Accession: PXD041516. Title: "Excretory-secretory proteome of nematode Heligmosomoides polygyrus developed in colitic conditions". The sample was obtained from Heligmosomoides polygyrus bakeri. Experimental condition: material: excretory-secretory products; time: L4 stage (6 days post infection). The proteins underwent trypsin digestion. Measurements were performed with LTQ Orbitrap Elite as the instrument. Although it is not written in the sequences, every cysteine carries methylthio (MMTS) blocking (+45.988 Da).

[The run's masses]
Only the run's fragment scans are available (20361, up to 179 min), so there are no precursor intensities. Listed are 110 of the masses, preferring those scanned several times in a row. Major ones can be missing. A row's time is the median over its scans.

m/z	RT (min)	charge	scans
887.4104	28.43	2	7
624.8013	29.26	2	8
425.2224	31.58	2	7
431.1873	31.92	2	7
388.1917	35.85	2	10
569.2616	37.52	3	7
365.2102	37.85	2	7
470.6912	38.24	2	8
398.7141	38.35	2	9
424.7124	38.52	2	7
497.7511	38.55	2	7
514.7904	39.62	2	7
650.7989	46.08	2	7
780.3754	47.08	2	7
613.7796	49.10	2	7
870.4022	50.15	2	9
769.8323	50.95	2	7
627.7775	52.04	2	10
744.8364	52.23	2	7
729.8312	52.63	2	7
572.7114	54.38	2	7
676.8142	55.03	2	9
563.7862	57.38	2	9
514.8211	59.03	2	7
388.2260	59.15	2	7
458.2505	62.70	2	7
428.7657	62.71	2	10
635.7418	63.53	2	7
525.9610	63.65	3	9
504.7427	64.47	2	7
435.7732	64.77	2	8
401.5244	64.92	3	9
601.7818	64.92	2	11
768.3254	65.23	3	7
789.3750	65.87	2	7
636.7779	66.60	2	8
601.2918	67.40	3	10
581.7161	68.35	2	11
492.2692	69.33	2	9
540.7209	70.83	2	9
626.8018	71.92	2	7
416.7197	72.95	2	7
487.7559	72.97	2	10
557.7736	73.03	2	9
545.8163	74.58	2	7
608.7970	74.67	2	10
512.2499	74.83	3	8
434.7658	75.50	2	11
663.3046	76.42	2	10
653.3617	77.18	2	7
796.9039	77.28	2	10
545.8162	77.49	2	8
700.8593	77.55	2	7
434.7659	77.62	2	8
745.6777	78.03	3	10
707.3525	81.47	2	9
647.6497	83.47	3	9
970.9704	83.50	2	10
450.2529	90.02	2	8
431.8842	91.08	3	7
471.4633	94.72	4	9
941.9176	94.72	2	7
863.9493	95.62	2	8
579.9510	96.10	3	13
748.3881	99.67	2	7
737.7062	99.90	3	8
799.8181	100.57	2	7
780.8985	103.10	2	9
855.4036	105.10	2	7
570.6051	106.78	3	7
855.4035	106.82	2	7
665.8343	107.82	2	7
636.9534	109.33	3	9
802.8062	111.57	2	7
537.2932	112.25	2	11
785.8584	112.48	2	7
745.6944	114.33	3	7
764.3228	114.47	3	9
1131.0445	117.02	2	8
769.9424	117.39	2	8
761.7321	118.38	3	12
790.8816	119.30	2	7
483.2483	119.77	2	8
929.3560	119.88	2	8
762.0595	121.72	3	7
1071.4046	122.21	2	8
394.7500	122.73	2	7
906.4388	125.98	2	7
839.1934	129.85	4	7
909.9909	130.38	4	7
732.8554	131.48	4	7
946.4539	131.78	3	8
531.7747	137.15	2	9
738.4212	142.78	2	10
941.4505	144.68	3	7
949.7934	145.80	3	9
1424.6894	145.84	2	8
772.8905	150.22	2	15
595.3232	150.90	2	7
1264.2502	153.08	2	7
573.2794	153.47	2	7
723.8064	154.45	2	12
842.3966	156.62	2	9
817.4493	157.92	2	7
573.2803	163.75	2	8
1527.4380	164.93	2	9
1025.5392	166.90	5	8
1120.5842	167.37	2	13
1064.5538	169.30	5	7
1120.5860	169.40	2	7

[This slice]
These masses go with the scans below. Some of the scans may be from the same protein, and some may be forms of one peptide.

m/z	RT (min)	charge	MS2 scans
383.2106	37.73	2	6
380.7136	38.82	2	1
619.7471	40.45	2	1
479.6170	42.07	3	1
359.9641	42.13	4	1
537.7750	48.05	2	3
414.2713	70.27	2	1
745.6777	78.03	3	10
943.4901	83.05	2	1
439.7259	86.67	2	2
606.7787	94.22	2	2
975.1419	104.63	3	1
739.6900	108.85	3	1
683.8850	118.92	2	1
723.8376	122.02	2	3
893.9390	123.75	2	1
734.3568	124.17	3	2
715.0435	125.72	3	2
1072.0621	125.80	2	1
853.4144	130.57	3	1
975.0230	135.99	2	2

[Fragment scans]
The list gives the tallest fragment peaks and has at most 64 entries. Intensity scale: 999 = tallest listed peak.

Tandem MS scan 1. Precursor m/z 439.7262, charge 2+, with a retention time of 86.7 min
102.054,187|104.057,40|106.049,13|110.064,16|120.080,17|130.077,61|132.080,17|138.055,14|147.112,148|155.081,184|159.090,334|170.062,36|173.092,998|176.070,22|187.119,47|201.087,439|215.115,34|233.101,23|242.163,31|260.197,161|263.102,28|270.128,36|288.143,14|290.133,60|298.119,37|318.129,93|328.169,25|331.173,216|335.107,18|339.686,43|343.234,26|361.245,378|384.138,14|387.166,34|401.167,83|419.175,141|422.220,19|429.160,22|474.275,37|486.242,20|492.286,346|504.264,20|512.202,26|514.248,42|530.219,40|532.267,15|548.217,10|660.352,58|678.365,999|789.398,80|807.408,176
Rank 1: AEWMTLK (confidence 0.99)
Peak assignments:
mz,ion
147.11,y1
260.20,y2
361.25,y3
492.29,y4
678.37,y5
339.69,y5(2+)
807.41,y6
201.09,b2
387.17,b3
343.23,y3-H2O
474.28,y4-H2O
660.35,y5-H2O
331.17,y5-NH3(2+)
789.40,y6-H2O
173.09,a2
290.13,int WM-CO
318.13,int WM
401.17,int WMT-H2O
419.18,int WMT
548.22,int EWMT
102.05,immonium E
159.09,immonium W

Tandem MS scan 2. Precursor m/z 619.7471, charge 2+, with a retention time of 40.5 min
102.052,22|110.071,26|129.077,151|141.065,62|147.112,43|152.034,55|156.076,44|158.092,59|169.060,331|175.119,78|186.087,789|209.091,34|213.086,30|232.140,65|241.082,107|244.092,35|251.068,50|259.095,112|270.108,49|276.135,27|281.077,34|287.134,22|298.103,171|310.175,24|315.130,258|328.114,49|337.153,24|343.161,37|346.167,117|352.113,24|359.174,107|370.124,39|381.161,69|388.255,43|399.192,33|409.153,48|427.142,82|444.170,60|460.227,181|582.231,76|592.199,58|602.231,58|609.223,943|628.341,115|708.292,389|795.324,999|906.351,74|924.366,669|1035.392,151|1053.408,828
Rank 1: ENAESMEDDAK (confidence 0.95)
Peak assignments:
mz,ion
147.11,y1
708.29,y6
795.32,y7
924.37,y8
244.09,b2
315.13,b3
444.17,b4
906.35,y8-H2O
298.10,b3-NH3
427.14,b4-NH3
287.13,a3

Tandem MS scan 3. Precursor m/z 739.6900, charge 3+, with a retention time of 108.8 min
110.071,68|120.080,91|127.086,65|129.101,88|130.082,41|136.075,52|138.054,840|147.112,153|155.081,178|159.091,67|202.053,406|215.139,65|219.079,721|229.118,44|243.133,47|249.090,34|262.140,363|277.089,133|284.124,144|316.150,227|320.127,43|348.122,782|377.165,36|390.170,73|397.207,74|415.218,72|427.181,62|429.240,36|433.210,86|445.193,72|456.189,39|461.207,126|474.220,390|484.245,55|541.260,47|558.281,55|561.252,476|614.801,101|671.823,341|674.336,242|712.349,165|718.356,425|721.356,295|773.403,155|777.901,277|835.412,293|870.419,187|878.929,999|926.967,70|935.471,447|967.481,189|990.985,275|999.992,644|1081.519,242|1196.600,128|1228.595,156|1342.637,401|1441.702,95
Rank 1: AM[+15.9949]ELSDLVNFNGHVISPDDK (confidence 0.99)
Peak assignments:
mz,ion
147.11,y1
262.14,y2
377.17,y3
474.22,y4
561.25,y5
674.34,y6
773.40,y7
967.48,y9
484.25,y9(2+)
1081.52,y10
1228.60,y11
614.80,y11(2+)
1342.64,y12
671.82,y12(2+)
1441.70,y13
721.36,y13(2+)
777.90,y14(2+)
835.41,y15(2+)
878.93,y16(2+)
935.47,y17(2+)
999.99,y18(2+)
219.08,b2
348.12,b3
461.21,b4
129.10,y1-H2O
712.35,y13-H2O(2+)
870.42,y16-NH3(2+)
990.99,y18-H2O(2+)
155.08,b2-CH4SO
284.12,b3-CH4SO
397.21,b4-CH4SO
320.13,a3
433.21,a4
718.36,parent-CH4SO(3+)
215.14,int EL-CO
229.12,int DL
243.13,int EL
316.15,int LSD
390.17,int M[+15.9949]EL
415.22,int SDLV
445.19,int ELSD
110.07,immonium H
120.08,immonium F

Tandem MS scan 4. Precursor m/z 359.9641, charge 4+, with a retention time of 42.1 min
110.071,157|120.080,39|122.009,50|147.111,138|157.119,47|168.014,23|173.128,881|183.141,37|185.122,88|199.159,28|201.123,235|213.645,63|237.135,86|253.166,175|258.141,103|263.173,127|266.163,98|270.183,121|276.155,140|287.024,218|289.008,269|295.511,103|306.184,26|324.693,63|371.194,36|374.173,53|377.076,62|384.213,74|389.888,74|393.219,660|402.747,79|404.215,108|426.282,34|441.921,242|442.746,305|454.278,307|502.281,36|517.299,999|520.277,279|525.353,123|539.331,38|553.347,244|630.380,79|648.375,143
Rank 1: IRPSVVHKPFEK (confidence 0.99)
Peak assignments:
mz,ion
147.11,y1
276.16,y2
520.28,y4
648.38,y5
324.69,y5(2+)
393.22,y6(2+)
442.75,y7(2+)
389.89,y10(3+)
441.92,y11(3+)
454.28,b4
553.35,b5
258.14,y2-H2O
384.21,y6-H2O(2+)
253.17,b2-NH3
426.28,a4
525.35,a5
237.14,int VH
266.16,int HK
374.17,int PFE
110.07,immonium H
120.08,immonium F

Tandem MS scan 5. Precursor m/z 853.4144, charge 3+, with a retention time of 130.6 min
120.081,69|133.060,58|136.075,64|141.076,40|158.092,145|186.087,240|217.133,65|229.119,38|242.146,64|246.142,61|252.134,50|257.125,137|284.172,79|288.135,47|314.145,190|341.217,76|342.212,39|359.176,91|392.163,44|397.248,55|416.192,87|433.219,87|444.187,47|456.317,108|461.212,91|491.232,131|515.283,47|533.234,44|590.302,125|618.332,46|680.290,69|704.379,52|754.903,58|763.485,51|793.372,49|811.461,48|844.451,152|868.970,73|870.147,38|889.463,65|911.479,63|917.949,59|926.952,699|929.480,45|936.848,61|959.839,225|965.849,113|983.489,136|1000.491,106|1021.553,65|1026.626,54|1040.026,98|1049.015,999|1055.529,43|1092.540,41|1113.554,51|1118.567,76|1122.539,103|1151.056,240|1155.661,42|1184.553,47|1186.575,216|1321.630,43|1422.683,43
Rank 1: NAAGFPFPGYLTHEAAQWSDIHK selected as M+1 (confidence 0.99)
Peak assignments:
mz,ion
284.17,y2
1055.53,y9
1321.63,y11
1422.68,y12
926.95,y16(2+)
1000.49,y17(2+)
1049.02,y18(2+)
1122.54,y19(2+)
1151.06,y20(2+)
1186.58,y21(2+)
186.09,b2
257.13,b3
314.15,b4
461.21,b5
917.95,y16-H2O(2+)
1113.55,y19-H2O(2+)
444.19,b5-NH3
158.09,a2
433.22,a5
229.12,int DI
120.08,immonium F
136.08,immonium Y

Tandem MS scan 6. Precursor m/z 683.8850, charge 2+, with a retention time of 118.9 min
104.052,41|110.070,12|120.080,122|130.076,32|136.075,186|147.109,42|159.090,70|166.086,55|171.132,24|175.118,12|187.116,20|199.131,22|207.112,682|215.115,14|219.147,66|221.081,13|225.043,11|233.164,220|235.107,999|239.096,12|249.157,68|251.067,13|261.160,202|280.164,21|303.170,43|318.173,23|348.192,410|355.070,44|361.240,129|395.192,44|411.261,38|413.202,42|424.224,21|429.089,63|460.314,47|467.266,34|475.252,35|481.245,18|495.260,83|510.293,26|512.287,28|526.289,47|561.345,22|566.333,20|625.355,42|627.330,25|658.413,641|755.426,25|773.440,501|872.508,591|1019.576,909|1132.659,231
Rank 1: AYIFVDPTVLTK (confidence 0.99)
Peak assignments:
mz,ion
361.24,y3
460.31,y4
658.41,y6
773.44,y7
872.51,y8
1019.58,y9
510.29,y9(2+)
1132.66,y10
235.11,b2
348.19,b3
495.26,b4
755.43,y7-H2O
207.11,a2
467.27,a4
233.16,int IF-CO
261.16,int IF
411.26,int PTVL
413.20,int VDPT
424.22,int YIF
475.25,int IFVD
120.08,immonium F
136.08,immonium Y

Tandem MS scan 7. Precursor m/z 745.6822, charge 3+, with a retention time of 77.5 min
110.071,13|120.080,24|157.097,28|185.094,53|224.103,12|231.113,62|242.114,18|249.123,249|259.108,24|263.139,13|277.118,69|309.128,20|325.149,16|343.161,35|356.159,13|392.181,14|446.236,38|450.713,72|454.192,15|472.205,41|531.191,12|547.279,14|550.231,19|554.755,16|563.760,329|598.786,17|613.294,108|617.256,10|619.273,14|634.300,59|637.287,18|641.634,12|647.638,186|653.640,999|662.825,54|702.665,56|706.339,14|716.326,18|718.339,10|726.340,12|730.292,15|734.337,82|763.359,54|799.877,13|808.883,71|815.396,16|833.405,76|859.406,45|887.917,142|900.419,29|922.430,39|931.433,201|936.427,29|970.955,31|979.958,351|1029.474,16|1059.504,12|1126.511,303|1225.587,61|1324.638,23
Rank 1: not identified

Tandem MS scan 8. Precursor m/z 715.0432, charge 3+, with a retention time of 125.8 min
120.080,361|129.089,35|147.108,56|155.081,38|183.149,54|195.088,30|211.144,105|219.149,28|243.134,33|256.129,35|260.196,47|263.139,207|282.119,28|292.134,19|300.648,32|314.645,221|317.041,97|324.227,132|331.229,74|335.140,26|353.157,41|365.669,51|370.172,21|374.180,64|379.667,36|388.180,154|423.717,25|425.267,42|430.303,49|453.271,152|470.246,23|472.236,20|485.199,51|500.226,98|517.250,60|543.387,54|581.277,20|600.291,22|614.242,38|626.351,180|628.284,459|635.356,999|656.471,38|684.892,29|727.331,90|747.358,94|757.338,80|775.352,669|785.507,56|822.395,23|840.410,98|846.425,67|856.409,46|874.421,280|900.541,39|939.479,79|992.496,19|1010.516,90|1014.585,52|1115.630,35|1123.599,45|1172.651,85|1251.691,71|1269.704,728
Rank 1: GHSAFQFVPGTNDEIIVALK (confidence 0.99)
Peak assignments:
mz,ion
260.20,y2
430.30,y4
543.39,y5
656.47,y6
785.51,y7
900.54,y8
1014.59,y9
1115.63,y10
1172.65,y11
1269.70,y12
635.36,y12(2+)
684.89,y13(2+)
195.09,b2
282.12,b3
353.16,b4
500.23,b5
628.28,b6
314.65,b6(2+)
775.35,b7
388.18,b7(2+)
874.42,b8
1251.69,y12-H2O
626.35,y12-H2O(2+)
757.34,b7-H2O
379.67,b7-NH3(2+)
856.41,b8-H2O
600.29,a6
747.36,a7
846.43,a8
155.08,int PG
243.13,int EI
256.13,int PGT
370.17,int PGTN
485.20,int PGTND
614.24,int PGTNDE
120.08,immonium F

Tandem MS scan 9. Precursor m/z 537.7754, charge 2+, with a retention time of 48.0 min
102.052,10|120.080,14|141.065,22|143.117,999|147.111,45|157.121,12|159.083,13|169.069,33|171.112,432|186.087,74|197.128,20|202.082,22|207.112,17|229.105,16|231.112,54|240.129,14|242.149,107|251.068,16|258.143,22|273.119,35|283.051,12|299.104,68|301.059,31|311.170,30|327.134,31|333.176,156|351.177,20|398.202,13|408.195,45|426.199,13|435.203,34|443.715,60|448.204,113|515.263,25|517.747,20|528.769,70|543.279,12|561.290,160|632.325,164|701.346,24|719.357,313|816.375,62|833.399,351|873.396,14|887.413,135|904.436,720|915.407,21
Rank 1: GIANSALDGEK (confidence 0.75); or anything else (confidence 0.25)
Peak assignments:
mz,ion
147.11,y1
333.18,y3
448.20,y4
561.29,y5
632.33,y6
719.36,y7
833.40,y8
904.44,y9
171.11,b2
242.15,b3
258.14,y2-H2O
543.28,y5-H2O
701.35,y7-H2O
351.18,y7-H2O(2+)
816.38,y8-NH3
408.20,y8-H2O(2+)
887.41,y9-NH3
443.72,y9-H2O(2+)
426.20,b5-NH3
143.12,a2
528.77,parent-H2O(2+)
186.09,int AN
202.08,int NS
273.12,int ANS

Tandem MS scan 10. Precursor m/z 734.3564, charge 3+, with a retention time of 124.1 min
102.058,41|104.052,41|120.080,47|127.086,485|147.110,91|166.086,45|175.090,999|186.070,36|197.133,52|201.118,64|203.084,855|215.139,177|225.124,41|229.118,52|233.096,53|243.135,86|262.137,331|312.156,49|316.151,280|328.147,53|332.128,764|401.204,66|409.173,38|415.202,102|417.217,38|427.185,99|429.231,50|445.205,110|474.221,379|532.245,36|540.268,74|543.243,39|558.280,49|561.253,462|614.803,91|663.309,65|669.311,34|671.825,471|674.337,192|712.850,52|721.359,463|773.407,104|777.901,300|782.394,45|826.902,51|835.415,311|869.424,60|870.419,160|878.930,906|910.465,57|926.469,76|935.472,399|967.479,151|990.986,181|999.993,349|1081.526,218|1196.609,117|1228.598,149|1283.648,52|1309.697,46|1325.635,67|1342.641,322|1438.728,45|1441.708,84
Against scan 3, this peptide measures about 16.00 Da lighter. The peaks in common include scan 3's y12(2+), y13, y13(2+), y14(2+), y15(2+), y16(2+), y17(2+) and y18(2+). Moved by the same mass: scan 3's b2 to 203.08, b3 to 332.13.
Rank 1: AMELSDLVNFNGHVISPDDK (confidence 0.99)
Peak assignments:
mz,ion
262.14,y2
474.22,y4
561.25,y5
674.34,y6
773.41,y7
910.47,y8
967.48,y9
1081.53,y10
1228.60,y11
614.80,y11(2+)
1342.64,y12
671.83,y12(2+)
1441.71,y13
721.36,y13(2+)
777.90,y14(2+)
835.42,y15(2+)
878.93,y16(2+)
935.47,y17(2+)
999.99,y18(2+)
203.08,b2
332.13,b3
532.25,b5
543.24,y5-H2O
663.31,y12-NH3(2+)
712.85,y13-NH3(2+)
826.90,y15-NH3(2+)
870.42,y16-NH3(2+)
926.47,y17-H2O(2+)
990.99,y18-H2O(2+)
175.09,a2
215.14,int EL-CO
225.12,int EL-H2O
229.12,int DL
243.14,int EL
316.15,int LSD
104.05,immonium M
120.08,immonium F

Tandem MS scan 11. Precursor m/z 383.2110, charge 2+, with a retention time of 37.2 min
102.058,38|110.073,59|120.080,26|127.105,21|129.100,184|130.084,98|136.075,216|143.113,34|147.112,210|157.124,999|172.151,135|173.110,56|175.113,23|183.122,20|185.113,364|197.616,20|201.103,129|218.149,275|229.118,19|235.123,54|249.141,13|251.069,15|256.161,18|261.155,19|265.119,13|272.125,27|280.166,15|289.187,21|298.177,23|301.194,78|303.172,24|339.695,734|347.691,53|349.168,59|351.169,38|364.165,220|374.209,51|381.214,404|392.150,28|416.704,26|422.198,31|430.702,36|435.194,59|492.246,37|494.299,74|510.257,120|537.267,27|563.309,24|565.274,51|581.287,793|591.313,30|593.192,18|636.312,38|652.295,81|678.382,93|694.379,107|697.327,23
Rank 1: SPSLYAK (confidence 0.60); or ALAEYAK (confidence 0.10); or anything else (confidence 0.30)
More than one sequence is compatible with the scan.
Peak assignments for the leading candidate:
mz,ion
147.11,y1
218.15,y2
381.21,y3
494.30,y4
678.38,y6
339.70,y6(2+)
272.13,b3
130.08,y1-NH3
374.21,parent-H2O(2+)
280.17,int PSL-H2O
298.18,int PSL
136.08,immonium Y

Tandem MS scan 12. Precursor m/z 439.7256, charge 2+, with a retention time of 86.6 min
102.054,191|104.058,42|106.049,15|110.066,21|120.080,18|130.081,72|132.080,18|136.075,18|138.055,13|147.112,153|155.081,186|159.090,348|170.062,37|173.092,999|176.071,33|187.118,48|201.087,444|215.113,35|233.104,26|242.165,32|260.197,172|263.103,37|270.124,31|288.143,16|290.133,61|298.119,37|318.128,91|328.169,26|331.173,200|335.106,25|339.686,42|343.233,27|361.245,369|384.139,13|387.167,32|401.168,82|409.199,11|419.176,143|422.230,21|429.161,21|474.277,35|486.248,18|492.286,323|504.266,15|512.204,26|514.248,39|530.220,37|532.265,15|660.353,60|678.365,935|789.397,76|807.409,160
Same precursor as scan 1 and at about the same time. Recurring here: scan 1's b3, y1, y2, y3, y4, y5, y5(2+) and y6.
Rank 1: AEWMTLK (confidence 0.99)
Peak assignments:
mz,ion
147.11,y1
260.20,y2
361.25,y3
492.29,y4
678.37,y5
339.69,y5(2+)
807.41,y6
201.09,b2
387.17,b3
343.23,y3-H2O
474.28,y4-H2O
660.35,y5-H2O
331.17,y5-NH3(2+)
789.40,y6-H2O
173.09,a2
290.13,int WM-CO
318.13,int WM
401.17,int WMT-H2O
419.18,int WMT
102.05,immonium E
159.09,immonium W

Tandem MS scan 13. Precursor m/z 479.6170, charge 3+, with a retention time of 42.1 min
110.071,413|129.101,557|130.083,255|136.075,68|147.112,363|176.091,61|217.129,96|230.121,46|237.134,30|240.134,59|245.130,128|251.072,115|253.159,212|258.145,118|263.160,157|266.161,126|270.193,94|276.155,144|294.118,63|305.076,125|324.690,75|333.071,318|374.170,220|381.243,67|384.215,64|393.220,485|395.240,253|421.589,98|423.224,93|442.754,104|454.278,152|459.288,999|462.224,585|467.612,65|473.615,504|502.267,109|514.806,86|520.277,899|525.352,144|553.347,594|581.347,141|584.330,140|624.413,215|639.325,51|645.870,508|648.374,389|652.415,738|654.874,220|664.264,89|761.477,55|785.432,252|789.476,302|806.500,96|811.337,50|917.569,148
Same neutral mass as scan 4, in a different charge state and at about the same time. The peaks in common include scan 4's b5, y1, y2, y4, y5, y5(2+), y6(2+) and y7(2+).
Rank 1: IRPSVVHKPFEK (confidence 0.99)
Peak assignments:
mz,ion
147.11,y1
276.16,y2
423.22,y3
520.28,y4
648.37,y5
324.69,y5(2+)
785.43,y6
393.22,y6(2+)
442.75,y7(2+)
584.33,y10(2+)
270.19,b2
454.28,b4
553.35,b5
652.42,b6
789.48,b7
395.24,b7(2+)
917.57,b8
459.29,b8(2+)
581.35,b10(2+)
645.87,b11(2+)
129.10,y1-H2O
258.15,y2-H2O
502.27,y4-H2O
384.22,y6-H2O(2+)
525.35,a5
761.48,a7
473.62,parent-H2O(3+)
237.13,int VH
245.13,int PF
266.16,int HK
374.17,int PFE
110.07,immonium H

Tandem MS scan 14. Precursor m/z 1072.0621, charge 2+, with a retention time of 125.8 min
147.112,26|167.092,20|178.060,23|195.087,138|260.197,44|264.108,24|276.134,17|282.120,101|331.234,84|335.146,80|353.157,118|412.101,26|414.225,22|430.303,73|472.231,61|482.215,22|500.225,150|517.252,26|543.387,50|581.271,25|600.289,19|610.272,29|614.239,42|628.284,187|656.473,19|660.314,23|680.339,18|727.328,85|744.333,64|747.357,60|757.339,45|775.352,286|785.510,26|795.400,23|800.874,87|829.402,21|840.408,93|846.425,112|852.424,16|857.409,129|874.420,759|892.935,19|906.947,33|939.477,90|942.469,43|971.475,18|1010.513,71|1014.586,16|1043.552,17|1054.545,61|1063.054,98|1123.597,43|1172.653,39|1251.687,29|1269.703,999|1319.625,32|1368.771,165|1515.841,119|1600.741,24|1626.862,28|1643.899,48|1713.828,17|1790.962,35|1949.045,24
The same neutral mass as scan 8, in a different charge state and at about the same time. Recurring here: scan 8's y2, y4, y5, y6, y7, y9, y11 and y12.
Rank 1: GHSAFQFVPGTNDEIIVALK (confidence 0.99)
Peak assignments:
mz,ion
147.11,y1
260.20,y2
331.23,y3
430.30,y4
543.39,y5
656.47,y6
785.51,y7
1014.59,y9
1172.65,y11
1269.70,y12
1368.77,y13
1515.84,y14
1643.90,y15
1790.96,y16
1949.05,y18
1043.55,y19(2+)
195.09,b2
282.12,b3
353.16,b4
500.23,b5
628.28,b6
775.35,b7
874.42,b8
971.48,b9
744.33,b14(2+)
1600.74,b15
800.87,b15(2+)
1713.83,b16
857.41,b16(2+)
906.95,b17(2+)
942.47,b18(2+)
1251.69,y12-H2O
1626.86,y15-NH3
264.11,b3-H2O
335.15,b4-H2O
482.22,b5-H2O
610.27,b6-H2O
757.34,b7-H2O
167.09,a2
472.23,a5
600.29,a6
747.36,a7
846.43,a8
1063.05,parent-H2O(2+)
276.13,int FQ
614.24,int PGTNDE

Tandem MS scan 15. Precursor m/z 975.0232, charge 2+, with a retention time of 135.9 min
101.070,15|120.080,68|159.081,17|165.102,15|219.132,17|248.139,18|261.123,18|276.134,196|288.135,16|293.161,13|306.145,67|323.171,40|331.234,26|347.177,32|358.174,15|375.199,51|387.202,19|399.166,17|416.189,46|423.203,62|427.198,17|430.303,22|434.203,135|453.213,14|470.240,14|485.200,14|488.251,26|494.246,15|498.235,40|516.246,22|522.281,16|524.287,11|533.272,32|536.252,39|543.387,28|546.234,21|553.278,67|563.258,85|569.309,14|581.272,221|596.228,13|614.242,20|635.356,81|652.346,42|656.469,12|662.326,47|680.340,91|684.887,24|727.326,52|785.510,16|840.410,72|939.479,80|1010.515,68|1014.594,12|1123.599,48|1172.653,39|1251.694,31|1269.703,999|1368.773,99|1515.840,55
Compared with scan 8, the neutral mass is about 194.08 Da lighter. The peaks in common include that scan's y4, y5, y6, y7, y11, y12, y12(2+) and y13(2+). Shifted by that mass: scan 8's b5 to 306.15 (b3 here), b6 to 434.20 (b4 here), b7 to 581.27 (b5 here), b8 to 680.34 (b6 here).
Rank 1: SAFQFVPGTNDEIIVALK (confidence 0.99)
Peak assignments:
mz,ion
331.23,y3
430.30,y4
543.39,y5
656.47,y6
785.51,y7
1172.65,y11
1269.70,y12
635.36,y12(2+)
1368.77,y13
684.89,y13(2+)
1515.84,y14
306.15,b3
434.20,b4
581.27,b5
680.34,b6
1251.69,y12-H2O
288.14,b3-H2O
416.19,b4-H2O
563.26,b5-H2O
662.33,b6-H2O
553.28,a5
652.35,a6
248.14,int FQ-CO
276.13,int FQ
423.20,int FQF
485.20,int PGTND
614.24,int PGTNDE
101.07,immonium Q
120.08,immonium F

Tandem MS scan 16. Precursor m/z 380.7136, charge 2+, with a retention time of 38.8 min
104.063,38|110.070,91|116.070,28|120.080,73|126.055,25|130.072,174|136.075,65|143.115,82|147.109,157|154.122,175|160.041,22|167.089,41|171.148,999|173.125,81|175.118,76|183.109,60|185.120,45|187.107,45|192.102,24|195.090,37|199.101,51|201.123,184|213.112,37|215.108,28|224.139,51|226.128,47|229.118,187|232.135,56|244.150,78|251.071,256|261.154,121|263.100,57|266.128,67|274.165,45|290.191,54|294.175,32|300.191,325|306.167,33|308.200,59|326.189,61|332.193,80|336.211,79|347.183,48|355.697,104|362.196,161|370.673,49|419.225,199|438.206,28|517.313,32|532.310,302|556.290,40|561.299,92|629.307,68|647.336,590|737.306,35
Rank 1: IDLSANK (confidence 0.90)
Peak assignments:
mz,ion
261.15,y2
332.19,y3
419.23,y4
532.31,y5
647.34,y6
229.12,b2
201.12,a2

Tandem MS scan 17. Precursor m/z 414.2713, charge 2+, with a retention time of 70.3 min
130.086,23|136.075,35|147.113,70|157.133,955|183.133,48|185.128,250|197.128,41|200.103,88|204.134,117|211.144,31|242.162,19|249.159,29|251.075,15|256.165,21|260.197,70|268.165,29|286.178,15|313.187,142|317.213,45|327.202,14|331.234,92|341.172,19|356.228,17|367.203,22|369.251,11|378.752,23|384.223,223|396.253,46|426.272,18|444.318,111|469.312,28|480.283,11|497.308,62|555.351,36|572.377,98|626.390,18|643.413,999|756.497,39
Rank 1: AIAQLAIK (confidence 0.99)
Peak assignments:
mz,ion
147.11,y1
260.20,y2
331.23,y3
444.32,y4
572.38,y5
643.41,y6
756.50,y7
378.75,y7(2+)
185.13,b2
256.17,b3
384.22,b4
497.31,b5
130.09,y1-NH3
555.35,y5-NH3
626.39,y6-NH3
480.28,b5-NH3
157.13,a2
356.23,a4
469.31,a5
200.10,int AQ
313.19,int IAQ
426.27,int IAQL

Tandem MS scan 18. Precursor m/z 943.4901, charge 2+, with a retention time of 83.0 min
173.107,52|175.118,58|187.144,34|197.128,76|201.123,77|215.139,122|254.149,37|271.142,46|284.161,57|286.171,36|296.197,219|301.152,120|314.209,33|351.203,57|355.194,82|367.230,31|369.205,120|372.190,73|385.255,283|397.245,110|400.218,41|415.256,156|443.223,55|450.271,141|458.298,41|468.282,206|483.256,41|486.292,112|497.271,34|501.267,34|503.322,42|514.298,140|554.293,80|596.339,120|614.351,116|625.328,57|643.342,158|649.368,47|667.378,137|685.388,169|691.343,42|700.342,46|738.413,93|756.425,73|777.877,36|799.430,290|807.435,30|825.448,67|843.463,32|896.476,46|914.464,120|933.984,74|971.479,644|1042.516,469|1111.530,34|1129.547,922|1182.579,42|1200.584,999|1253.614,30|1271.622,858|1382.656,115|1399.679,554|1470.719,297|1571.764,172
Rank 1: LTVTAQAASAGDGVEEPLR selected as M+1 (confidence 0.99)
Peak assignments:
mz,ion
175.12,y1
385.26,y3
514.30,y4
643.34,y5
799.43,y7
914.46,y8
971.48,y9
1042.52,y10
1129.55,y11
1200.58,y12
1271.62,y13
1399.68,y14
700.34,y14(2+)
1470.72,y15
1571.76,y16
215.14,b2
314.21,b3
415.26,b4
486.29,b5
614.35,b6
685.39,b7
756.43,b8
843.46,b9
497.27,y4-NH3
625.33,y5-H2O
1111.53,y11-H2O
1182.58,y12-H2O
1253.61,y13-H2O
1382.66,y14-NH3
691.34,y14-H2O(2+)
777.88,y16-NH3(2+)
197.13,b2-H2O
296.20,b3-H2O
397.25,b4-H2O
468.28,b5-H2O
596.34,b6-H2O
667.38,b7-H2O
738.41,b8-H2O
825.45,b9-H2O
896.48,b10-H2O
187.14,a2
458.30,a5
933.98,parent-H2O(2+)
201.12,int TV
271.14,int AQA
301.15,int TAQ
372.19,int TAQA
400.22,int VTAQ

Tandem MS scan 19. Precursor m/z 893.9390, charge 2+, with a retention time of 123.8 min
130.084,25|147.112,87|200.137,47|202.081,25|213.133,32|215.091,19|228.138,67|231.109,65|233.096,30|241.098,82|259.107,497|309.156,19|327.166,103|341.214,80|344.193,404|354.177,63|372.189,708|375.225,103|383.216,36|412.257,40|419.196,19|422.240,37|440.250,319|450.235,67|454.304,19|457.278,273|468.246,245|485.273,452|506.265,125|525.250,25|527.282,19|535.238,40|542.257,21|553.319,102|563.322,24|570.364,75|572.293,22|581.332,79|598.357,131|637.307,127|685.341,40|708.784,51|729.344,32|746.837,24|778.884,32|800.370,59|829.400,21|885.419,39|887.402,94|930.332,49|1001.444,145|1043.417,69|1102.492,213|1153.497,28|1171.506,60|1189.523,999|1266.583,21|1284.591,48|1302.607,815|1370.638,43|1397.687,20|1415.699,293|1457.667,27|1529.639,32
Rank 1: GSNLLISTNSYMMDLK (confidence 0.99)
Peak assignments:
mz,ion
147.11,y1
375.23,y3
506.27,y4
637.31,y5
800.37,y6
887.40,y7
1001.44,y8
1102.49,y9
1189.52,y10
1302.61,y11
1415.70,y12
259.11,b3
372.19,b4
485.27,b5
598.36,b6
130.08,y1-NH3
1171.51,y10-H2O
1284.59,y11-H2O
1397.69,y12-H2O
354.18,b4-H2O
468.25,b5-NH3
581.33,b6-NH3
231.11,a3
344.19,a4
457.28,a5
570.36,a6
885.42,parent-NH3(2+)
202.08,int SN
454.30,int NLLI

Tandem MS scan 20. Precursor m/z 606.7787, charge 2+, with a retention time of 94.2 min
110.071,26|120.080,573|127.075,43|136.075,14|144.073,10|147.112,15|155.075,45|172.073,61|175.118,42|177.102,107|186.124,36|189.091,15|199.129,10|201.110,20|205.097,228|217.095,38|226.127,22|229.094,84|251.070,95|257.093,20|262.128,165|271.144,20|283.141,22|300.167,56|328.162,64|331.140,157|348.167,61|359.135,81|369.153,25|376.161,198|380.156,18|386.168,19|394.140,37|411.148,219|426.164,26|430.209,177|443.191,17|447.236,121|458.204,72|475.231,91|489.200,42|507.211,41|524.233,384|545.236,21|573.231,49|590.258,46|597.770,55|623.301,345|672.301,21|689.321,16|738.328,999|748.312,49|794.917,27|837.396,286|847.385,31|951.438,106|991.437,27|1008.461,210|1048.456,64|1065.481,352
Rank 1: FGGNVDVICSR (confidence 0.99)
Peak assignments:
mz,ion
175.12,y1
411.15,y3
524.23,y4
623.30,y5
738.33,y6
837.40,y7
951.44,y8
1008.46,y9
1065.48,y10
205.10,b2
376.16,b4
475.23,b5
590.26,b6
689.32,b7
507.21,y4-NH3
991.44,y9-NH3
1048.46,y10-NH3
359.14,b4-NH3
458.20,b5-NH3
573.23,b6-NH3
672.30,b7-NH3
177.10,a2
348.17,a4
447.24,a5
597.77,parent-H2O(2+)
172.07,int GN
229.09,int GGN
328.16,int GGNV
386.17,int GNVD
120.08,immonium F

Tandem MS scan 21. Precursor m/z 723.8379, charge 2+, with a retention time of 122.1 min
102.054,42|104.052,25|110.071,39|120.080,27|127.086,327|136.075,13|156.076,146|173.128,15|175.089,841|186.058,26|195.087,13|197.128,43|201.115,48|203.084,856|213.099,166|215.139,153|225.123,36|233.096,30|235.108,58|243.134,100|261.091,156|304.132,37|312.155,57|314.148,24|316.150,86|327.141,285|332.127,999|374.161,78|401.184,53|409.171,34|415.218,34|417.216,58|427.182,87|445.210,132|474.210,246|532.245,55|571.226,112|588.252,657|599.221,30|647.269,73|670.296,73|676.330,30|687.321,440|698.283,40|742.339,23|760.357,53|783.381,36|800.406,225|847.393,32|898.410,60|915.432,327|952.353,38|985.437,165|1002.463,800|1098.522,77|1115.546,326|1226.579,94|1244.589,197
Compared with scan 10, the neutral mass is about 754.39 Da lighter. Recurring here: scan 10's b2, b3 and b5. Moved by the same mass: scan 10's y8 to 156.08 (y1 here), y9 to 213.10 (y2 here), y10 to 327.14 (y3 here), y11 to 474.21 (y4 here), y12 to 588.25 (y5 here).
Rank 1: AMELSDLVNFNGH (confidence 0.99)
Peak assignments:
mz,ion
156.08,y1
213.10,y2
327.14,y3
474.21,y4
588.25,y5
687.32,y6
800.41,y7
915.43,y8
1002.46,y9
1115.55,y10
1244.59,y11
203.08,b2
332.13,b3
445.21,b4
532.25,b5
647.27,b6
760.36,b7
195.09,y2-H2O
571.23,y5-NH3
670.30,y6-NH3
783.38,y7-NH3
898.41,y8-NH3
985.44,y9-NH3
1098.52,y10-NH3
1226.58,y11-H2O
742.34,b7-H2O
175.09,a2
304.13,a3
417.22,a4
215.14,int EL-CO
225.12,int EL-H2O
233.10,int ME-CO
243.13,int EL
261.09,int ME
316.15,int LSD
415.22,int SDLV
102.05,immonium E
104.05,immonium M
110.07,immonium H
120.08,immonium F

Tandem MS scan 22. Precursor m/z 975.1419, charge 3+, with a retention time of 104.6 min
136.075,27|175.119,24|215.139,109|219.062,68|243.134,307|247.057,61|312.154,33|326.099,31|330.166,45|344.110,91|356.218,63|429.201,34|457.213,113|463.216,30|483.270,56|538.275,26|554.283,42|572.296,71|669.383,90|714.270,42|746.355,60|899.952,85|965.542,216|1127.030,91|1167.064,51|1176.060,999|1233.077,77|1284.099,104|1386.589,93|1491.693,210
Rank 1: LEITDPPVSESDTETEVDPAQPIHFR selected as M+1 (confidence 0.60); or anything else (confidence 0.40)
Peak assignments:
mz,ion
175.12,y1
669.38,y5
483.27,y8(2+)
1176.06,y21(2+)
1284.10,y23(2+)
243.13,b2
356.22,b3
572.30,b5
1167.06,y21-H2O(2+)
554.28,b5-H2O
215.14,a2
312.15,int VDP
330.17,int ITD

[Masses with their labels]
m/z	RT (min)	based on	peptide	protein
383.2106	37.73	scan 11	SPSLYAK (uncertain)	Fatty-acid and retinol-binding protein 1 (Q962H2), if the peptide is right
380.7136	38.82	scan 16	IDLSANK	apy-2
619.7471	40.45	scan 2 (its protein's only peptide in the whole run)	ENAESMEDDAK	SHNi-TPR domain-containing protein (A0A183GRZ2) (rests on one peptide)
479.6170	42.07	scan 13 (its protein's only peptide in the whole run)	IRPSVVHKPFEK	Homogentisate 1,2-dioxygenase (A0A183F419) (rests on one peptide)
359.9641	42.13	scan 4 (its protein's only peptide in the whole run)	IRPSVVHKPFEK	Homogentisate 1,2-dioxygenase (A0A183F419) (rests on one peptide)
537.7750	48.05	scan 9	GIANSALDGEK (uncertain)	-
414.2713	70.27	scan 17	AIAQLAIK	Malate dehydrogenase (A0A3P8B629)
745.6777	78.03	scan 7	unassigned	-
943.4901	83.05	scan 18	LTVTAQAASAGDGVEEPLR selected as M+1	NTR domain-containing protein (A0A183G3U2)
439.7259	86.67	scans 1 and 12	AEWMTLK	apy-2
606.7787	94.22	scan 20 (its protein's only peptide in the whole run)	FGGNVDVICSR	Ground-like domain-containing protein (A0A183FWG9) (rests on one peptide)
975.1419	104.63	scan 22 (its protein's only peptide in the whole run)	LEITDPPVSESDTETEVDPAQPIHFR selected as M+1 (uncertain)	Uncharacterized protein (A0A3P8BHU0), if the peptide is right (rests on one peptide)
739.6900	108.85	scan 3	AM[+15.9949]ELSDLVNFNGHVISPDDK	apy-2
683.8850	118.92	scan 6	AYIFVDPTVLTK	NTR domain-containing protein (A0A183G3U2)
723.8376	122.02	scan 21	AMELSDLVNFNGH	apy-2
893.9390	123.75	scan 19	GSNLLISTNSYMMDLK	apy-2
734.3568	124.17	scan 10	AMELSDLVNFNGHVISPDDK	apy-2
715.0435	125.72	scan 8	GHSAFQFVPGTNDEIIVALK	apy-2
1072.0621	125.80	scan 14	GHSAFQFVPGTNDEIIVALK	apy-2
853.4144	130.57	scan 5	NAAGFPFPGYLTHEAAQWSDIHK selected as M+1	apy-2
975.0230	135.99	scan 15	SAFQFVPGTNDEIIVALK	apy-2

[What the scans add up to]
- Scans 1, 3, 5, 8, 10, 12, 14, 15, 16, 19 and 21: 8 peptides of Apyrase-2 (apy-2, G4WZX8). These scans cover residues 30-36, 114-133, 164-170, 221-243, 266-281 and 294-313 of its 353 residues.
- Scans 6 and 18: 2 peptides of NTR domain-containing protein (HPBE_LOCUS16109, A0A183G3U2). These scans cover residues 230-248 and 397-408 of its 791 residues.